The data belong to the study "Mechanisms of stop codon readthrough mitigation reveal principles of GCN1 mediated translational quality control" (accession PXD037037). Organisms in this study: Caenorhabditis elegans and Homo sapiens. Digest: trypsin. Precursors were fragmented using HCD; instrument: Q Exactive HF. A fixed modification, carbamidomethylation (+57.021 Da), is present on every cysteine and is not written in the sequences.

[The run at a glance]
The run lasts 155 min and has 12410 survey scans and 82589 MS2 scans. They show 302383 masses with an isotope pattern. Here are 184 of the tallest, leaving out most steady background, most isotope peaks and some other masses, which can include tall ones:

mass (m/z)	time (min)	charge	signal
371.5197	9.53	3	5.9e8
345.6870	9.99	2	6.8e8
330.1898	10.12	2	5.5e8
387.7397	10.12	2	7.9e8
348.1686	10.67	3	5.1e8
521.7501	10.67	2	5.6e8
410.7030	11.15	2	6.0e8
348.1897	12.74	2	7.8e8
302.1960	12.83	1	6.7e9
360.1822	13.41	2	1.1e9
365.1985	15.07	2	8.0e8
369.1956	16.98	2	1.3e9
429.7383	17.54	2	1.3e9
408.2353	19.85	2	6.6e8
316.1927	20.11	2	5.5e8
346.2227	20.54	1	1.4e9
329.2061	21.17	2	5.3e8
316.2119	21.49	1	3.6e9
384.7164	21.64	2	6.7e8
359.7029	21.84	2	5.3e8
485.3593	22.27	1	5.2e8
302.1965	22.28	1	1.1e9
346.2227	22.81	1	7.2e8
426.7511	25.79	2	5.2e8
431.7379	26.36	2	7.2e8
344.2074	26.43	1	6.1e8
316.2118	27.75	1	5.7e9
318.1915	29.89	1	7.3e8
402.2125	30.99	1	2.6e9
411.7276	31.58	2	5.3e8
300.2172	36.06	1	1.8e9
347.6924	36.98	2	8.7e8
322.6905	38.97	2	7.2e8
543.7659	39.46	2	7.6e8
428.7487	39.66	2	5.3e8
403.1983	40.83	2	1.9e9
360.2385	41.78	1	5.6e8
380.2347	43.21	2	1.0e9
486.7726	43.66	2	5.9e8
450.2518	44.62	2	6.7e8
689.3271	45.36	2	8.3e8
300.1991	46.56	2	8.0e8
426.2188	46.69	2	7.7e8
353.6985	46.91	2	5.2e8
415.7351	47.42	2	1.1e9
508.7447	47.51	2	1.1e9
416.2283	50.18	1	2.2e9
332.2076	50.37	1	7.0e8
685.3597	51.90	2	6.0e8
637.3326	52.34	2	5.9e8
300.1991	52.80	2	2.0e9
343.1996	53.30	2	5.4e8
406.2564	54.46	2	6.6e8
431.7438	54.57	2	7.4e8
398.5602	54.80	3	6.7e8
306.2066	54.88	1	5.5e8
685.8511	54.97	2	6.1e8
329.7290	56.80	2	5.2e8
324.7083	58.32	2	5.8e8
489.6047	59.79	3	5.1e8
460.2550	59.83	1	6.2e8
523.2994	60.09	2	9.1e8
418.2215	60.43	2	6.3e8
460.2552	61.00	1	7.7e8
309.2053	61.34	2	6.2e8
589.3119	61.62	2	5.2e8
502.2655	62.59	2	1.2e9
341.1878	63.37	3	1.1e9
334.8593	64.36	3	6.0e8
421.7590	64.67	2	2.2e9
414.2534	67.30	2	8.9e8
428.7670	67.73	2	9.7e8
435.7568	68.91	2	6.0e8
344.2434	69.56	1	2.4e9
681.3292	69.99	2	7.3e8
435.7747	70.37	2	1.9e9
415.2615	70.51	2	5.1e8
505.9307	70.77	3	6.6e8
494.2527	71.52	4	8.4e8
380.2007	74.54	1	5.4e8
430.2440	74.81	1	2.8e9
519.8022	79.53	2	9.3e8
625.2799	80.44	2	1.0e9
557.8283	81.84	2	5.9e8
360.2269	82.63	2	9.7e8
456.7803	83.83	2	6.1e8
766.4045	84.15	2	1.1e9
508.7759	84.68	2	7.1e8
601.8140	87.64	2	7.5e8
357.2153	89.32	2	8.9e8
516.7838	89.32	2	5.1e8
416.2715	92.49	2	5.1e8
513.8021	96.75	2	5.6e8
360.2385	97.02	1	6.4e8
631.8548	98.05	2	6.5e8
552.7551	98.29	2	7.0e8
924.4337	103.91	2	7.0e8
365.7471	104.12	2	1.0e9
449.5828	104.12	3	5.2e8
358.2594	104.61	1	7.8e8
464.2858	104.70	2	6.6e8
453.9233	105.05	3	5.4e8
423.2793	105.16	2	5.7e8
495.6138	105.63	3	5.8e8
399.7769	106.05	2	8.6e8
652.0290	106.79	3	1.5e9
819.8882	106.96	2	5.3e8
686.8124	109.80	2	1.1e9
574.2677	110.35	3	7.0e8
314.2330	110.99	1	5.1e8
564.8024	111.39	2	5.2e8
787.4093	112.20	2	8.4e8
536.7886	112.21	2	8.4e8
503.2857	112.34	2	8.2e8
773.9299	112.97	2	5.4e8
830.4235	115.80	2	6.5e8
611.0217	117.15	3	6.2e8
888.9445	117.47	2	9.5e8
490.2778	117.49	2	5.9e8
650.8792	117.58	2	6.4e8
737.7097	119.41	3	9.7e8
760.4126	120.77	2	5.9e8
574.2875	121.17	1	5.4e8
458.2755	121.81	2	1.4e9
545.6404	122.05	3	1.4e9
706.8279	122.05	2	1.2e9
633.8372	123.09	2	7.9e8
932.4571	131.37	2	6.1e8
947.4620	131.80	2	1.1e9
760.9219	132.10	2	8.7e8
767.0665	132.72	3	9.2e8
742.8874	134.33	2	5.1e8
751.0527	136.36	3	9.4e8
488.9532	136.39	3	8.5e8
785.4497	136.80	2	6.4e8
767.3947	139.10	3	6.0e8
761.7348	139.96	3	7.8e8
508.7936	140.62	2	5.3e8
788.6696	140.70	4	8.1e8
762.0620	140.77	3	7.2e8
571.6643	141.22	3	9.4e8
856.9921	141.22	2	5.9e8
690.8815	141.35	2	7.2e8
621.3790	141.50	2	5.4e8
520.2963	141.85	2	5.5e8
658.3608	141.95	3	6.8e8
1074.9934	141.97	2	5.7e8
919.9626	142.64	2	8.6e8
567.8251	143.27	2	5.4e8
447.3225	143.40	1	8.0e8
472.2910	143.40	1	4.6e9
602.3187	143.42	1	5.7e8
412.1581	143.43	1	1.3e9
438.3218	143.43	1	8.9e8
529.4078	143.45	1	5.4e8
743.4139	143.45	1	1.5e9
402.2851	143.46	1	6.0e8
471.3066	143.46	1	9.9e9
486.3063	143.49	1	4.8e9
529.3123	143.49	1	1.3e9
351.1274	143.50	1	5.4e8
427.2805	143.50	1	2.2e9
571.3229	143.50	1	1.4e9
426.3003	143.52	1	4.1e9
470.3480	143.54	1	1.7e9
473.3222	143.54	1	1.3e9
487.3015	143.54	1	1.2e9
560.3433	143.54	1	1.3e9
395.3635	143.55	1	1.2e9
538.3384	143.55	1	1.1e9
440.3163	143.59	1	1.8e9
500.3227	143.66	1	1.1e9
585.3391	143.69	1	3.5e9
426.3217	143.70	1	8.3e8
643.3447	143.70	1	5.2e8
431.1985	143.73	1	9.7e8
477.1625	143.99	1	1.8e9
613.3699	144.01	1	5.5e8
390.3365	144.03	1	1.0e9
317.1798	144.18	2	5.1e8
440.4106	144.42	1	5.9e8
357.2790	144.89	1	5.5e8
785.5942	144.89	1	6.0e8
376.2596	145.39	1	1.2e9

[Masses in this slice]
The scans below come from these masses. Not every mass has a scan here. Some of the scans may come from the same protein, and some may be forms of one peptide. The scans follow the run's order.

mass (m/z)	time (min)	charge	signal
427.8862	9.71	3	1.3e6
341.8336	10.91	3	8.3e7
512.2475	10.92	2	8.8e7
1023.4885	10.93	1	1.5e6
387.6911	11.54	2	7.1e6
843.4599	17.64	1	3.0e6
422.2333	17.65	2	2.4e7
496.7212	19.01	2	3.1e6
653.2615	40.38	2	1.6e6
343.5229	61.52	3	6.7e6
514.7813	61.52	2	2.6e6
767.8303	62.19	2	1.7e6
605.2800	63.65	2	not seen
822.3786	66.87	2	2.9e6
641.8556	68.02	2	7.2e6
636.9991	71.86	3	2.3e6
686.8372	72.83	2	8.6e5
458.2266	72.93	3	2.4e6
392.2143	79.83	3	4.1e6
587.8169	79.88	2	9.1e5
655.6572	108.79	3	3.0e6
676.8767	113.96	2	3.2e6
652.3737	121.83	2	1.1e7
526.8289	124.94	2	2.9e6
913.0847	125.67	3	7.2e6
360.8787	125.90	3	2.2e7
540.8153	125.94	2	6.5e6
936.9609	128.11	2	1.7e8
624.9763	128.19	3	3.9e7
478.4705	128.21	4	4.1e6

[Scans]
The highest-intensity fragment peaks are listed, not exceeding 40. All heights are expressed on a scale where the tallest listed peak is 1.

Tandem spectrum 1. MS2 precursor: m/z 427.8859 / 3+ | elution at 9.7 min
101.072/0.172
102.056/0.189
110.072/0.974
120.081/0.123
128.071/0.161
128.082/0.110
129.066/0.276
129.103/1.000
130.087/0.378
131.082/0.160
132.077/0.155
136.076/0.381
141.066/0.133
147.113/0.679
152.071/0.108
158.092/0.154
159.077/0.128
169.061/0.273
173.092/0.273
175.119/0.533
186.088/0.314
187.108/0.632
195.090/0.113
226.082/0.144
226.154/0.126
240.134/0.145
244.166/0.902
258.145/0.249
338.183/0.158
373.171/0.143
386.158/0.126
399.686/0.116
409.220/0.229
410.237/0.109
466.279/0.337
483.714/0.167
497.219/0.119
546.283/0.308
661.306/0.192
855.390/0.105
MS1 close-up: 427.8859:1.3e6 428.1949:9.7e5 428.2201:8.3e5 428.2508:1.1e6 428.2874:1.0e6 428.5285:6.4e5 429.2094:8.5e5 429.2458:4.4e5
Proposed peptide: not identified

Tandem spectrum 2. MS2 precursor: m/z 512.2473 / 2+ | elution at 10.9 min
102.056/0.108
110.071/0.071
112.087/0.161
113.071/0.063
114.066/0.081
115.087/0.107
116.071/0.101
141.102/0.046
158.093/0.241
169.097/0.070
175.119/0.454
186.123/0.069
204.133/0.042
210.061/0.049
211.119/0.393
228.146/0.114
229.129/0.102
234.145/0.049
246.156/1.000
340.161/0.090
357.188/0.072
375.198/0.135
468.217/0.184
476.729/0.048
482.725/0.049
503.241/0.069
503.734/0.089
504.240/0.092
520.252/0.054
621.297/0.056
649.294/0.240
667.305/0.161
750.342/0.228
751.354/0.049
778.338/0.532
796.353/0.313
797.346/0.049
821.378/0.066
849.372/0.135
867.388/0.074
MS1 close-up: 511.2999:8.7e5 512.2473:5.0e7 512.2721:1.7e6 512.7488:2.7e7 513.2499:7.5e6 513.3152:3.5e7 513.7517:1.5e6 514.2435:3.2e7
Proposed peptide: AREYEEAR
Conf.: 99%
Labelled peaks:
175.12	y1
246.16	y2
375.20	y3
504.24	y4
667.31	y5
796.35	y6
476.73	y7(2+)
228.15	b2
357.19	b3
520.25	b4
649.29	b5
778.34	b6
849.37	b7
158.09	y1-NH3
229.13	y2-NH3
468.22	y7-NH3(2+)
211.12	b2-NH3
340.16	b3-NH3
621.30	a5
750.34	a6
821.38	a7
503.24	parent-H2O(2+)
503.73	parent-NH3(2+)
102.06	imm(E)
112.09	imm(R-NH3)

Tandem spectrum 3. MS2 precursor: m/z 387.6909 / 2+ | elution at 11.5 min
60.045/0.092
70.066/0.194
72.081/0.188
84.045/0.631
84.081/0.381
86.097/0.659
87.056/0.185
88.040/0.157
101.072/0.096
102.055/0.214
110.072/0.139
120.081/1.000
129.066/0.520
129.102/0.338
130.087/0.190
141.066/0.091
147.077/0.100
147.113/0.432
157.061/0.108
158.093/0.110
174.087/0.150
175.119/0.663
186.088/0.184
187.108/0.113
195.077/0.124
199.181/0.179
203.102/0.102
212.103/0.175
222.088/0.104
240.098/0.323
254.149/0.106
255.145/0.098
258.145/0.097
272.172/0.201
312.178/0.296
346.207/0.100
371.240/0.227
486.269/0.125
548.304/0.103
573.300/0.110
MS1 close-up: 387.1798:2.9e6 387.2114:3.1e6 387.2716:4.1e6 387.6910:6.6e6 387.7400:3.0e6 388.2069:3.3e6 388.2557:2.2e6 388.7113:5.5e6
Proposed peptide: NSSDVPR
Conf.: 99%
Labelled peaks:
175.12	y1
272.17	y2
371.24	y3
486.27	y4
573.30	y5
158.09	y1-NH3
255.15	y2-NH3
87.06	a1
174.09	a2
60.05	imm(S)
70.07	imm(P)
72.08	imm(V)
88.04	imm(D)

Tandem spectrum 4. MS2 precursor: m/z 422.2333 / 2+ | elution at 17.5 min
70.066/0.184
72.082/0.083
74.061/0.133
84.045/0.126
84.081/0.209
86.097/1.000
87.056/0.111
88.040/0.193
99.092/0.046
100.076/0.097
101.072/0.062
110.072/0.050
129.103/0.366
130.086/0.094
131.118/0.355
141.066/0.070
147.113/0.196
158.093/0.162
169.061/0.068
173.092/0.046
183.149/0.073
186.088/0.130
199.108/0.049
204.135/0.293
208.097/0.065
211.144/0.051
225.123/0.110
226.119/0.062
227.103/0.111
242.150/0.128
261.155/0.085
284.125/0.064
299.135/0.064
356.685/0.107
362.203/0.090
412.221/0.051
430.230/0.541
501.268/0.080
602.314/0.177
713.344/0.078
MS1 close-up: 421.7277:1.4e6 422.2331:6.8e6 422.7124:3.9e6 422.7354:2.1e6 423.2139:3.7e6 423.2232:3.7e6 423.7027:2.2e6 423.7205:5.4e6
Proposed peptide: LQTAPEGK
Conf.: 99%
Labelled peaks:
147.11	y1
204.14	y2
430.23	y4
501.27	y5
602.31	y6
242.15	b2
129.10	y1-H2O
130.09	y1-NH3
412.22	y4-H2O
713.34	y7-NH3
356.69	y7-H2O(2+)
225.12	b2-NH3
173.09	internal TA
199.11	internal PE-CO
227.10	internal PE
284.13	internal PEG
70.07	imm(P)
74.06	imm(T)
84.05	imm(E-H2O)
84.08	imm(K-NH3)
86.10	imm(L/I)
101.07	imm(Q)

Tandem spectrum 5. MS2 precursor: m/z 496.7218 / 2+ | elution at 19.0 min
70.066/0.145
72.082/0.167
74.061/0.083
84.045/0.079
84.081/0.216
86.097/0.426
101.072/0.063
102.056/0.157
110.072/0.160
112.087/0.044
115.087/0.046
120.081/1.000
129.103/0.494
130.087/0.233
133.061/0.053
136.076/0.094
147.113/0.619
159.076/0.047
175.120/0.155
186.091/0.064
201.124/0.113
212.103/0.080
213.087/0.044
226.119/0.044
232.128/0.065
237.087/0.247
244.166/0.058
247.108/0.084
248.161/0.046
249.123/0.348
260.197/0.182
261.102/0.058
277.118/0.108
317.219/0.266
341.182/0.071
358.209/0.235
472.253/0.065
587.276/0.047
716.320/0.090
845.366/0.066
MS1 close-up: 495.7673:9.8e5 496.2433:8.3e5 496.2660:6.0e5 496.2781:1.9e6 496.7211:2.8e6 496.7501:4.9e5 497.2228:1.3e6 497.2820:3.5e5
Proposed peptide: FEEDNPNK
Conf.: 99%
Labelled peaks:
147.11	y1
358.21	y3
472.25	y4
587.28	y5
716.32	y6
845.37	y7
277.12	b2
129.10	y1-H2O
130.09	y1-NH3
341.18	y3-NH3
249.12	a2
212.10	internal NP
70.07	imm(P)
84.05	imm(E-H2O)
84.08	imm(K-NH3)
102.06	imm(E)
120.08	imm(F)

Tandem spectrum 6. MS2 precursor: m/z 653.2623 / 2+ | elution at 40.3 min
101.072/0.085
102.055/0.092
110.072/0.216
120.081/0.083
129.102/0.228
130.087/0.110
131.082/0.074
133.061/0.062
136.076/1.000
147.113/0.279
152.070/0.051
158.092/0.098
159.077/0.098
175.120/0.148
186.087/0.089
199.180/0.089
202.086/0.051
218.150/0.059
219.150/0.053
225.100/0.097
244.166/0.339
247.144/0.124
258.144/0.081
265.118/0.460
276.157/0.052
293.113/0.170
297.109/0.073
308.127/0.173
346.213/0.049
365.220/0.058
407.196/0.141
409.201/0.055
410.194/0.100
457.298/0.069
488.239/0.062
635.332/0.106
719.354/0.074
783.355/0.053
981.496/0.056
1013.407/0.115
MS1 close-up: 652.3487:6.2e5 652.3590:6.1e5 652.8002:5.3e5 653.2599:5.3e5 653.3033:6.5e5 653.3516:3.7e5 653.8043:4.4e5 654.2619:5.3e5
Proposed peptide: YEDDSSDEFAK
Conf.: 99%
Labelled peaks:
147.11	y1
218.15	y2
365.22	y3
783.36	y7
1013.41	y9
293.11	b2
129.10	y1-H2O
130.09	y1-NH3
265.12	a2
102.06	imm(E)
120.08	imm(F)
136.08	imm(Y)

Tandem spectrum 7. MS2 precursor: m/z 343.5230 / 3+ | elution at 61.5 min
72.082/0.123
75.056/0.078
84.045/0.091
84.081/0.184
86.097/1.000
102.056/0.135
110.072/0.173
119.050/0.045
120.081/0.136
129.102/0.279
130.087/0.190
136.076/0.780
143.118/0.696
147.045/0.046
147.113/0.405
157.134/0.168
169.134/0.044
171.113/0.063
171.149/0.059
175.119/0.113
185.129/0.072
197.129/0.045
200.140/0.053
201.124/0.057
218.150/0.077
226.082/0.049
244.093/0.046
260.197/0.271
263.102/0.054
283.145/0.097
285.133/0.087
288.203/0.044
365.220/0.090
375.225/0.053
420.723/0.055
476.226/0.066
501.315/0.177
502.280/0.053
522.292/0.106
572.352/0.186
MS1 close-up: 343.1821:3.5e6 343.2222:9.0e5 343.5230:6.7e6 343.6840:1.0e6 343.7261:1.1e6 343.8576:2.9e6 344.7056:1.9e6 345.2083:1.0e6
Proposed peptide: GIENIHFAK
Conf.: 99%
Labelled peaks:
147.11	y1
218.15	y2
365.22	y3
502.28	y4
171.11	b2
129.10	y1-H2O
130.09	y1-NH3
200.14	y2-H2O
201.12	y2-NH3
420.72	y7-H2O(2+)
143.12	a2
226.08	internal EN-H2O
244.09	internal EN
84.05	imm(E-H2O)
84.08	imm(K-NH3)
86.10	imm(L/I)
102.06	imm(E)
110.07	imm(H)
120.08	imm(F)

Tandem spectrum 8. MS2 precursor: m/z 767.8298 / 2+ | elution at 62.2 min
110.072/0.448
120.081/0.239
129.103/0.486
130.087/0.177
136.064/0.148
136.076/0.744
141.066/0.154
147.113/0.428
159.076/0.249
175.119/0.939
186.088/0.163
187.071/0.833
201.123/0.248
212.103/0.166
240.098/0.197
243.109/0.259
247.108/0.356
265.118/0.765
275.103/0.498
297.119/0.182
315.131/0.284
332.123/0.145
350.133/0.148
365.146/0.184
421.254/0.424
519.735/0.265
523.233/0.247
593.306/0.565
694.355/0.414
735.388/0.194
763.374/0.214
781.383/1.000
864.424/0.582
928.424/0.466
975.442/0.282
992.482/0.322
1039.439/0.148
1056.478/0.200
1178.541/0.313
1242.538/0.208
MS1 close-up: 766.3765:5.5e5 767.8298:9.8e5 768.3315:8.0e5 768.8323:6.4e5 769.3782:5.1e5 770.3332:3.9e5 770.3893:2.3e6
Proposed peptide: EYGEQM(ox)STGDFVR
Conf.: 99%
Labelled peaks:
175.12	y1
421.25	y3
593.31	y5
694.36	y6
781.38	y7
928.42	y8
1056.48	y9
1242.54	y11
350.13	b3
763.37	y7-H2O
864.42	y8-CH4SO
992.48	y9-CH4SO
1039.44	y9-NH3
519.74	y9-H2O(2+)
1178.54	y11-CH4SO
275.10	b2-H2O
332.12	b3-H2O
265.12	a2
141.07	internal TG-H2O
159.08	internal TG
187.07	internal GE
297.12	internal GEQ-H2O
315.13	internal GEQ
120.08	imm(F)
136.08	imm(Y)

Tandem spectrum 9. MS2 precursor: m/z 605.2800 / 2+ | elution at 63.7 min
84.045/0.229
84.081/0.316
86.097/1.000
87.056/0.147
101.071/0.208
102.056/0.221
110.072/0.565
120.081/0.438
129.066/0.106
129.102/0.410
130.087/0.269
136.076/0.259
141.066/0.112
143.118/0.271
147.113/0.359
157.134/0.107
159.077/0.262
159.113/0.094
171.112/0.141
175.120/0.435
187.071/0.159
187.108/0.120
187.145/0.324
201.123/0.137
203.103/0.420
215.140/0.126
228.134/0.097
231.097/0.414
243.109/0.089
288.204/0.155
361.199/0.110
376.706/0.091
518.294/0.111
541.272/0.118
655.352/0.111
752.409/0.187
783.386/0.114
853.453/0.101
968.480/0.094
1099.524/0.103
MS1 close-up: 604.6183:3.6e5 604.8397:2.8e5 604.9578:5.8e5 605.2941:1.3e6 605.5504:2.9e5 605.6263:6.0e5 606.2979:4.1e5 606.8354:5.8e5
Proposed peptide: no reliable match

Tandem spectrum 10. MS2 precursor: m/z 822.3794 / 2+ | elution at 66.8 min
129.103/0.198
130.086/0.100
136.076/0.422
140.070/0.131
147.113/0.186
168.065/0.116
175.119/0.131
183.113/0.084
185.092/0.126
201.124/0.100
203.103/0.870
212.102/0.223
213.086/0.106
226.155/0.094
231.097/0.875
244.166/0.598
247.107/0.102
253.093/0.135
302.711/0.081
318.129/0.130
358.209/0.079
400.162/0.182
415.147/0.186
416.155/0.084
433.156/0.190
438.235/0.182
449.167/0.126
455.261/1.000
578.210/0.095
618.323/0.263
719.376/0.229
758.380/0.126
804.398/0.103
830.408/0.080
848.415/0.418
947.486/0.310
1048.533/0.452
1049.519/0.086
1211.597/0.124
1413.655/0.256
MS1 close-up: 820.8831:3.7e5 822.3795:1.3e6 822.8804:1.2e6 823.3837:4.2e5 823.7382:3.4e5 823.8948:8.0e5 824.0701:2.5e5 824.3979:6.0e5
Proposed peptide: TESDYTVETYPNPK
Conf.: 99%
Labelled peaks:
147.11	y1
244.17	y2
358.21	y3
455.26	y4
618.32	y5
719.38	y6
848.42	y7
947.49	y8
1048.53	y9
1211.60	y10
1413.66	y12
231.10	b2
318.13	b3
433.16	b4
129.10	y1-H2O
130.09	y1-NH3
226.16	y2-H2O
438.24	y4-NH3
830.41	y7-H2O
213.09	b2-H2O
415.15	b4-H2O
578.21	b5-H2O
203.10	a2
183.11	internal TV-H2O
201.12	internal TV
212.10	internal PN
136.08	imm(Y)

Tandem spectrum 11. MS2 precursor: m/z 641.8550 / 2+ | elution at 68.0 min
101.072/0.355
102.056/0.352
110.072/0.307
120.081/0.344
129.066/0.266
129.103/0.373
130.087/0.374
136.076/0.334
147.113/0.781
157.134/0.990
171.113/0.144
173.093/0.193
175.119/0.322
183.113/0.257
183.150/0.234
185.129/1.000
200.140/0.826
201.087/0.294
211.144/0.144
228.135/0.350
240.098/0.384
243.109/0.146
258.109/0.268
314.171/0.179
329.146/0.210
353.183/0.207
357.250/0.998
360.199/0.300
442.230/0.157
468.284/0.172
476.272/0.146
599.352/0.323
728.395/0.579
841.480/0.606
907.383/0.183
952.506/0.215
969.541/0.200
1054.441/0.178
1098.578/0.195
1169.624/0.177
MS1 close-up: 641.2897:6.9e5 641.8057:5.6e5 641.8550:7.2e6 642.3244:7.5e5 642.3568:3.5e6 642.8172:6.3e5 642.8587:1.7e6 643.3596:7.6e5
Proposed peptide: LAEQLENQPIK
Conf.: 99%
Labelled peaks:
147.11	y1
357.25	y3
599.35	y5
728.40	y6
841.48	y7
969.54	y8
1098.58	y9
1169.62	y10
185.13	b2
314.17	b3
442.23	b4
129.10	y1-H2O
130.09	y1-NH3
468.28	y4-NH3
952.51	y8-NH3
476.27	y8-H2O(2+)
157.13	a2
173.09	internal AE-CO
183.15	internal PI-CO
201.09	internal AE
211.14	internal PI
240.10	internal EQ-H2O
243.11	internal NQ
258.11	internal EQ
329.15	internal AEQ
101.07	imm(Q)
102.06	imm(E)

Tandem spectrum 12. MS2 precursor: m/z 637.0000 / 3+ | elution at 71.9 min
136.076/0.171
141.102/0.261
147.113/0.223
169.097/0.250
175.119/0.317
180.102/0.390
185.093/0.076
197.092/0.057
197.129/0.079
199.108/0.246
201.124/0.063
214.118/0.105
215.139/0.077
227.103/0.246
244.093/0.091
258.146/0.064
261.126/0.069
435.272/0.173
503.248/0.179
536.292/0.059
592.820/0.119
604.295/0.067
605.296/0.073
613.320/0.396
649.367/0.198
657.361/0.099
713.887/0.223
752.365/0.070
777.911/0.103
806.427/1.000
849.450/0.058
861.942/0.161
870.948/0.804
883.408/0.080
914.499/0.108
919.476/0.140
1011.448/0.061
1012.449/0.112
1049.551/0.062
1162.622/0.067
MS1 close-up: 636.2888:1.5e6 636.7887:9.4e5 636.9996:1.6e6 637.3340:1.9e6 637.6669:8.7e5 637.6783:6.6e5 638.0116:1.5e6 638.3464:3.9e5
Proposed peptide: APEGQELNRPAEVTLER
Conf.: 99%
Labelled peaks:
175.12	y1
914.50	y8
592.82	y10(2+)
649.37	y11(2+)
713.89	y12(2+)
777.91	y13(2+)
806.43	y14(2+)
870.95	y15(2+)
919.48	y16(2+)
613.32	y16(3+)
169.10	b2
861.94	y15-H2O(2+)
141.10	a2
197.13	internal TL-H2O
199.11	internal PE-CO
201.12	internal VT
215.14	internal TL
227.10	internal PE

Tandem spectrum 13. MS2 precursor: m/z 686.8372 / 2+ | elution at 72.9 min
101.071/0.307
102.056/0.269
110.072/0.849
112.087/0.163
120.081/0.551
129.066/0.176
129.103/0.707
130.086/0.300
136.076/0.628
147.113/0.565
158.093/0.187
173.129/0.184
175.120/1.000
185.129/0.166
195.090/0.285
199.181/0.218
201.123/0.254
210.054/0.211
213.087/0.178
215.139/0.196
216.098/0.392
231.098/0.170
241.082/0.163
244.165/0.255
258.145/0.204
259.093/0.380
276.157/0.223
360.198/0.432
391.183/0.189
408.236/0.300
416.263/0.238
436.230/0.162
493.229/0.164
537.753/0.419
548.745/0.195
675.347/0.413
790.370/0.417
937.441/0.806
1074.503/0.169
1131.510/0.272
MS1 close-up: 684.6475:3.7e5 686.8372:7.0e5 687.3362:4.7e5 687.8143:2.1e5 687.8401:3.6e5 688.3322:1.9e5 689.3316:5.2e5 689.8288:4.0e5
Proposed peptide: GALGHFDSLDANR
Conf.: 99%
Labelled peaks:
175.12	y1
360.20	y3
675.35	y6
790.37	y7
937.44	y8
1074.50	y9
537.75	y9(2+)
1131.51	y10
129.07	b2
436.23	b5
158.09	y1-NH3
101.07	a2
408.24	a5
173.13	internal SL-CO
185.13	internal AL
195.09	internal GH
201.12	internal SL
110.07	imm(H)
112.09	imm(R-NH3)
120.08	imm(F)

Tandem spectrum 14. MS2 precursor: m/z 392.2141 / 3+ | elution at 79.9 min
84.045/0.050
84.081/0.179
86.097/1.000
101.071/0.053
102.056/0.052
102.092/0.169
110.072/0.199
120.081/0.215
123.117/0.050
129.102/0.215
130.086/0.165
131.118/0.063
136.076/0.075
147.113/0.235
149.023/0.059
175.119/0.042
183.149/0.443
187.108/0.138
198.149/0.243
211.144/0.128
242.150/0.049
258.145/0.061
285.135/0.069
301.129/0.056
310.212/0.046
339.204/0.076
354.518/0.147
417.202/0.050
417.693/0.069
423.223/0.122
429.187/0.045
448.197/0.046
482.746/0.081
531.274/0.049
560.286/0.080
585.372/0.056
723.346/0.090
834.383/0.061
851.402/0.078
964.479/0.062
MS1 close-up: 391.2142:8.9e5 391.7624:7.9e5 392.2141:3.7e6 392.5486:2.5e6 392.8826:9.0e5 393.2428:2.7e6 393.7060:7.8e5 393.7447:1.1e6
Proposed peptide: LPLQYHFEK
Conf.: 99%
Labelled peaks:
147.11	y1
423.22	y3
560.29	y4
723.35	y5
851.40	y6
964.48	y7
482.75	y7(2+)
531.27	y8(2+)
354.52	y8(3+)
211.14	b2
129.10	y1-H2O
130.09	y1-NH3
258.15	y2-H2O
834.38	y6-NH3
417.20	y6-H2O(2+)
417.69	y6-NH3(2+)
183.15	a2
242.15	internal LQ
285.14	internal HF
301.13	internal YH
339.20	internal PLQ
429.19	internal QYH
448.20	internal YHF
84.05	imm(E-H2O)
84.08	imm(K-NH3)
86.10	imm(L/I)
101.07	imm(Q)
102.06	imm(E)
110.07	imm(H)
120.08	imm(F)
136.08	imm(Y)

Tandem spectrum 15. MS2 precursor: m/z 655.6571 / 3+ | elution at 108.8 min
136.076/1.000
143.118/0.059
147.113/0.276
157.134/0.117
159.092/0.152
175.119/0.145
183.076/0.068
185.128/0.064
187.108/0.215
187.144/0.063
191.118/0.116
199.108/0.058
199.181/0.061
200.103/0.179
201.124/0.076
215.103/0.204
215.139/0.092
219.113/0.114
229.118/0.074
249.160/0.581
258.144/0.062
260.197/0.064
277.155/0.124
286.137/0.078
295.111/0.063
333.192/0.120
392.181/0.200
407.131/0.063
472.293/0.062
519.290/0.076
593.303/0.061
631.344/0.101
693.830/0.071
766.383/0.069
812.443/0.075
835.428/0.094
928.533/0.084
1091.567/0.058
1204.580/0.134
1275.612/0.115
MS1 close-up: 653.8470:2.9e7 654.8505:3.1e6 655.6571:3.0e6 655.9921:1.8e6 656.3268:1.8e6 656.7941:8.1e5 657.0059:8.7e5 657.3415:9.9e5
Proposed peptide: YIDVAQAGGYDGHVSVWK
Conf.: 90%
Labelled peaks:
147.11	y1
333.19	y2
519.29	y4
812.44	y7
1204.58	y11
1275.61	y12
277.16	b2
392.18	b3
693.83	y13-NH3(2+)
249.16	a2
187.11	internal VS
200.10	internal AQ
201.12	internal ID-CO
215.10	internal DV
229.12	internal ID
286.14	internal DVA
136.08	imm(Y)
159.09	imm(W)

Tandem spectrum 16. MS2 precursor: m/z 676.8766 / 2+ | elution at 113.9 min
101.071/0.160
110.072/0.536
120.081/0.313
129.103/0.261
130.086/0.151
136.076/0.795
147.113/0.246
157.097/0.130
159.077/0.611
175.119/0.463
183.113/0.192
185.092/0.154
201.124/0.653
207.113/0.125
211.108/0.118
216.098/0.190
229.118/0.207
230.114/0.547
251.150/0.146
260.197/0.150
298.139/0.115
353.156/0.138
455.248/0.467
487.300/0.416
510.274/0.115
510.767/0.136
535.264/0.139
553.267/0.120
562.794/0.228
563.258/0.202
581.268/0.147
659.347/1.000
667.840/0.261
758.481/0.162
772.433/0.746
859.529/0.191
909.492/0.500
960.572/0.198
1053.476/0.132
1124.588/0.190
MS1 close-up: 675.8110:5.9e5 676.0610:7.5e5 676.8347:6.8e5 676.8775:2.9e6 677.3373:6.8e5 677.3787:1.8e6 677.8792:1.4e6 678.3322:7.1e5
Proposed peptide: TGAYTTAVTNILK
Conf.: 99%
Labelled peaks:
147.11	y1
260.20	y2
758.48	y7
859.53	y8
960.57	y9
159.08	b2
230.11	b3
129.10	y1-H2O
130.09	y1-NH3
136.08	imm(Y)

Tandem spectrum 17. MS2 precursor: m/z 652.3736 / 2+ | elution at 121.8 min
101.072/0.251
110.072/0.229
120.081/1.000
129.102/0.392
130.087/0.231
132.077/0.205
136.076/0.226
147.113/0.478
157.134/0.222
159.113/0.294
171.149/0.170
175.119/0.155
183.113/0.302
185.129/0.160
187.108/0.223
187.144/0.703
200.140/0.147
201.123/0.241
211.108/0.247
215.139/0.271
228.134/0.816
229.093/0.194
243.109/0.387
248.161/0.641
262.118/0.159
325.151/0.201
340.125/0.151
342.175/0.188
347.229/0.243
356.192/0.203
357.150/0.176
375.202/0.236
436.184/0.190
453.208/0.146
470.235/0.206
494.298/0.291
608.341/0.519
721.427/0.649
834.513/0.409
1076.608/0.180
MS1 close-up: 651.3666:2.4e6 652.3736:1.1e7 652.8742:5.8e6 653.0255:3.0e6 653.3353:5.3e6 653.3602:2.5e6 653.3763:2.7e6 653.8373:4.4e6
Proposed peptide: INNQLINFVTK
Conf.: 99%
Labelled peaks:
147.11	y1
248.16	y2
347.23	y3
494.30	y4
608.34	y5
721.43	y6
834.51	y7
1076.61	y9
228.13	b2
342.18	b3
470.24	b4
129.10	y1-H2O
130.09	y1-NH3
211.11	b2-NH3
325.15	b3-NH3
453.21	b4-NH3
200.14	a2
183.11	internal VT-H2O
201.12	internal VT
229.09	internal NN
243.11	internal NQ
262.12	internal NF
356.19	internal NQL
357.15	internal NNQ
375.20	internal INF
101.07	imm(Q)
120.08	imm(F)

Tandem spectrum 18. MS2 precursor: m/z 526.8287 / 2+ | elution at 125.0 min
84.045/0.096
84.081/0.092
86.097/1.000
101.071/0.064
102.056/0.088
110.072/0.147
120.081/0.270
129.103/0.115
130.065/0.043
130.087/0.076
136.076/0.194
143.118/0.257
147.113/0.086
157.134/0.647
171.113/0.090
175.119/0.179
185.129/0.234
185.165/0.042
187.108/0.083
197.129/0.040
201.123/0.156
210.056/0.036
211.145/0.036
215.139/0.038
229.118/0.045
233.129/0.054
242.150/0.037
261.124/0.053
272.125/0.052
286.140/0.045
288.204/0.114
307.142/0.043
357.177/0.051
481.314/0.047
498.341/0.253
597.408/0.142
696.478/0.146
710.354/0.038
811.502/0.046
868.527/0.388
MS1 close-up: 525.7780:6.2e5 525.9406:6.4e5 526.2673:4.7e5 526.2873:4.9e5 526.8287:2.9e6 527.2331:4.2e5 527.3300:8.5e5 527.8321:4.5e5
Proposed peptide: ALGDVVPIIR
Conf.: 99%
Labelled peaks:
175.12	y1
288.20	y2
498.34	y4
597.41	y5
696.48	y6
811.50	y7
868.53	y8
185.13	b2
242.15	b3
357.18	b4
481.31	y4-NH3
157.13	a2
143.12	internal LG-CO
171.11	internal LG
197.13	internal VP
211.15	internal PI
272.13	internal GDV
286.14	internal LGD
86.10	imm(L/I)

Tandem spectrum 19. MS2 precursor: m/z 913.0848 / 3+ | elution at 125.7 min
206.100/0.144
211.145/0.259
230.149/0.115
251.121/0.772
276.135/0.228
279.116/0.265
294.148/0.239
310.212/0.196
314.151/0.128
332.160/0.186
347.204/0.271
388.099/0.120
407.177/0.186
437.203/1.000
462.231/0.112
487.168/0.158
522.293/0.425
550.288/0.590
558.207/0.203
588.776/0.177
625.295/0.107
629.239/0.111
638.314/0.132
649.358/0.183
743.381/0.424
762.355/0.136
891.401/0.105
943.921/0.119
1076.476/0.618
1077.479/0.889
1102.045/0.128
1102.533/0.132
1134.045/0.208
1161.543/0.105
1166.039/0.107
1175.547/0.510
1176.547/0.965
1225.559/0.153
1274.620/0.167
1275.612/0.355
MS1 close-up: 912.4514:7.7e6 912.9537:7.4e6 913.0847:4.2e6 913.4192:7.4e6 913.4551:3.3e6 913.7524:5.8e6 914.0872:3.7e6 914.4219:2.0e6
Proposed peptide: unassigned

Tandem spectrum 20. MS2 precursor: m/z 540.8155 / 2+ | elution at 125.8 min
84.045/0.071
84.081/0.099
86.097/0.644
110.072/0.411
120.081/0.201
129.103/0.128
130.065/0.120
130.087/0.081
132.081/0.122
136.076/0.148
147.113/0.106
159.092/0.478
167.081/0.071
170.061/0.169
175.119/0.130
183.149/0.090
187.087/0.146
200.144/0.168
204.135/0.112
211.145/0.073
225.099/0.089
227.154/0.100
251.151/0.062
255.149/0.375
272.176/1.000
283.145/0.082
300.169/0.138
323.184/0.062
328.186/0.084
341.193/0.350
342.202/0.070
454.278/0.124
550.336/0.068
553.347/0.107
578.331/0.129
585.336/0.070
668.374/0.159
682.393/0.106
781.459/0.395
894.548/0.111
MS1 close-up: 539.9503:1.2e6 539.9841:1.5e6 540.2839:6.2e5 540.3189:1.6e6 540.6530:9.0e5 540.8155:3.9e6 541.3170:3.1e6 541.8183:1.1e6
Proposed peptide: WILDVLHGK
Conf.: 99%
Labelled peaks:
147.11	y1
204.14	y2
341.19	y3
454.28	y4
553.35	y5
668.37	y6
781.46	y7
894.55	y8
300.17	b2
129.10	y1-H2O
130.09	y1-NH3
323.18	y3-H2O
272.18	a2
251.15	internal LH
328.19	internal LDV
342.20	internal ILD
84.08	imm(K-NH3)
86.10	imm(L/I)
110.07	imm(H)
159.09	imm(W)

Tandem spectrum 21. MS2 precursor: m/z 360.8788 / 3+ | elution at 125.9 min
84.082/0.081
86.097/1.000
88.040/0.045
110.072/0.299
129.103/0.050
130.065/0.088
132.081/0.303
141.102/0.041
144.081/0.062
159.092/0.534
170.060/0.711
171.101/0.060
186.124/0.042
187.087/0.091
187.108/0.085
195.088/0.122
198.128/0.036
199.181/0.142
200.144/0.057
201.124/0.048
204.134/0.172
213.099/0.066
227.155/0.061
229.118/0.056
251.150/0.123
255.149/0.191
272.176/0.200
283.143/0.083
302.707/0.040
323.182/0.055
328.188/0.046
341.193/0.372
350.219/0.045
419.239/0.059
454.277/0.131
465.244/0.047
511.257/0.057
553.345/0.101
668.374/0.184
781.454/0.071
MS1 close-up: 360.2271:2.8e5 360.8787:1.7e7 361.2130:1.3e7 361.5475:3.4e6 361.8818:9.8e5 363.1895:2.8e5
Same neutral mass as scan 20, at another charge and at about the same time. Recurring here: scan 20's y2, y3, y4, y5, y6 and y7.
Proposed peptide: WILDVLHGK
Conf.: 99%
Labelled peaks:
204.13	y2
341.19	y3
171.10	y3(2+)
454.28	y4
553.35	y5
668.37	y6
781.45	y7
129.10	y1-H2O
186.12	y2-H2O
187.11	y2-NH3
323.18	y3-H2O
272.18	a2
195.09	internal HG
201.12	internal LD-CO
229.12	internal LD
251.15	internal LH
328.19	internal LDV
350.22	internal VLH
465.24	internal DVLH
84.08	imm(K-NH3)
86.10	imm(L/I)
88.04	imm(D)
110.07	imm(H)
159.09	imm(W)

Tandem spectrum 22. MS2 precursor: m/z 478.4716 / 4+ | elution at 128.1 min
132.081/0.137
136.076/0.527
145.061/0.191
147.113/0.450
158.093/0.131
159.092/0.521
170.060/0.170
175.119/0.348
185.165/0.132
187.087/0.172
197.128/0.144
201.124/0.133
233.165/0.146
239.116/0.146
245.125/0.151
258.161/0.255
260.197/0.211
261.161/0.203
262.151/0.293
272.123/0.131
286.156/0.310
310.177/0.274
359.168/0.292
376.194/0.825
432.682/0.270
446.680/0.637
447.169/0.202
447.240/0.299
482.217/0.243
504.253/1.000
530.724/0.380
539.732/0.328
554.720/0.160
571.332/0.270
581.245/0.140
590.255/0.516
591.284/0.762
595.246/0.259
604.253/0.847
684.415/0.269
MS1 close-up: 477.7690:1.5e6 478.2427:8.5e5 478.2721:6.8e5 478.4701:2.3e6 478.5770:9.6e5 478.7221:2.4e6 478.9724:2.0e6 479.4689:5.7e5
Proposed peptide: VWLDPNEVSEISGANSR with a calcium ion in place of two protons (+37.947 Da) (unlocalised)
Conf.: 40%
Labelled peaks:
175.12	y1
262.15	y2
376.19	y3
504.25	y5
591.28	y6
286.16	b2
158.09	y1-NH3
245.13	y2-NH3
359.17	y3-NH3
258.16	a2
159.09	imm(W)

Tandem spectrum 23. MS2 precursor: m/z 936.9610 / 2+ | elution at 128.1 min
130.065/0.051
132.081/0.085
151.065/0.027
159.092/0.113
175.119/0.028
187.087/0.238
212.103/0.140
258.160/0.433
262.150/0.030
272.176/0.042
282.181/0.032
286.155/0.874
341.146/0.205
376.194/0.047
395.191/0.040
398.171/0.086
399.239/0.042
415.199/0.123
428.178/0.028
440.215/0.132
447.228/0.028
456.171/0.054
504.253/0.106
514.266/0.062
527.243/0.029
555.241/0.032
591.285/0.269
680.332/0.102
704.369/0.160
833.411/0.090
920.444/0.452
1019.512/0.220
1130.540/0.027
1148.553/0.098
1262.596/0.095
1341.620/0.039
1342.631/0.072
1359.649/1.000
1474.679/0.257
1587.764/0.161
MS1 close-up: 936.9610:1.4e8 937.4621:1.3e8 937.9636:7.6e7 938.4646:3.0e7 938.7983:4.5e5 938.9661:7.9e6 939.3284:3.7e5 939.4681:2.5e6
Proposed peptide: VWLDPNEVSEISGANSR
Conf.: 99%
Labelled peaks:
175.12	y1
262.15	y2
376.19	y3
447.23	y4
504.25	y5
591.29	y6
704.37	y7
833.41	y8
920.44	y9
1019.51	y10
1148.55	y11
1262.60	y12
1359.65	y13
680.33	y13(2+)
1474.68	y14
1587.76	y15
286.16	b2
399.24	b3
514.27	b4
1130.54	y11-H2O
1342.63	y13-NH3
258.16	a2
212.10	internal PN
341.15	internal PNE
415.20	internal WLD
440.22	internal LDPN
456.17	internal DPNE
527.24	internal PNEVS
159.09	imm(W)

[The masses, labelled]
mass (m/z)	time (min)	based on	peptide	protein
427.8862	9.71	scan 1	unknown	-
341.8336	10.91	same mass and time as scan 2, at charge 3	AREYEEAR	rpl-19
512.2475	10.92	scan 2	AREYEEAR	rpl-19
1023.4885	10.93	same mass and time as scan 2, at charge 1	AREYEEAR	rpl-19
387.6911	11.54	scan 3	NSSDVPR	cox-15
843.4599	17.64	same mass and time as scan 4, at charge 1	LQTAPEGK	dif-1
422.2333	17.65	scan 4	LQTAPEGK	dif-1
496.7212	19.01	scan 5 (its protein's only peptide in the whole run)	FEEDNPNK	egc-3 (rests on one peptide)
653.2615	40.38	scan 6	YEDDSSDEFAK	ugt-39
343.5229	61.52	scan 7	GIENIHFAK	ugt-39
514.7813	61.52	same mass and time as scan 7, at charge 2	GIENIHFAK	ugt-39
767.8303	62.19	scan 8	EYGEQM(ox)STGDFVR	ugt-39
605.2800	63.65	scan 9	unknown	-
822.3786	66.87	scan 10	TESDYTVETYPNPK	TPM domain-containing protein (Q9XXJ4)
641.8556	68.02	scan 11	LAEQLENQPIK	ugt-39
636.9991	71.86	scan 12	APEGQELNRPAEVTLER	npp-10
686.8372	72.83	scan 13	GALGHFDSLDANR	hst-2
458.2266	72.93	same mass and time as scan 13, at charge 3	GALGHFDSLDANR	hst-2
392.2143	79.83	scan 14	LPLQYHFEK	hst-2
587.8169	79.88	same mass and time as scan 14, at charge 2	LPLQYHFEK	hst-2
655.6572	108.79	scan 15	YIDVAQAGGYDGHVSVWK	npp-10
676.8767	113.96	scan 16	TGAYTTAVTNILK	TPM domain-containing protein (Q9XXJ4)
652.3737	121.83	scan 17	INNQLINFVTK	TPM domain-containing protein (Q9XXJ4)
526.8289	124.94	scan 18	ALGDVVPIIR	npp-10
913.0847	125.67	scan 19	unknown	-
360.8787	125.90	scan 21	WILDVLHGK	ule-2
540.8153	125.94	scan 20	WILDVLHGK	ule-2
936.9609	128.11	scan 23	VWLDPNEVSEISGANSR	rpl-19
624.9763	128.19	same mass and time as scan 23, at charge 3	VWLDPNEVSEISGANSR	rpl-19
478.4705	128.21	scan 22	VWLDPNEVSEISGANSR with a calcium ion in place of two protons (+37.947 Da) (unlocalised) (only a guess)	rpl-19, if the peptide is right

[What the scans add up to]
- Scans 2 and 23: 2 peptides of Large ribosomal subunit protein eL19 (rpl-19, O02639). These scans cover residues 22-38 and 63-70 of its 198 residues. Scan 22 may belong here too.
- Scans 6, 7, 8 and 11: 4 peptides of glucuronosyltransferase (ugt-39, H2KZP8). These scans cover residues 82-94, 332-351 and 442-452 of its 523 residues.
- Scans 10, 16 and 17: 3 peptides of TPM domain-containing protein (CELE_Y12A6A.1, Q9XXJ4). These scans cover residues 17-30, 60-70 and 156-168 of its 209 residues.
- Scans 12, 15 and 18: 3 peptides of Nuclear pore complex protein Nup98-Nup96 (npp-10, G5EEH9). These scans cover residues 848-864, 988-997 and 1191-1208 of its 1678 residues.
- Scans 13 and 14: 2 peptides of Heparan sulfate 2-O-sulfotransferase hst-2 (hst-2, O17645). These scans cover residues 240-252 and 312-320 of its 324 residues.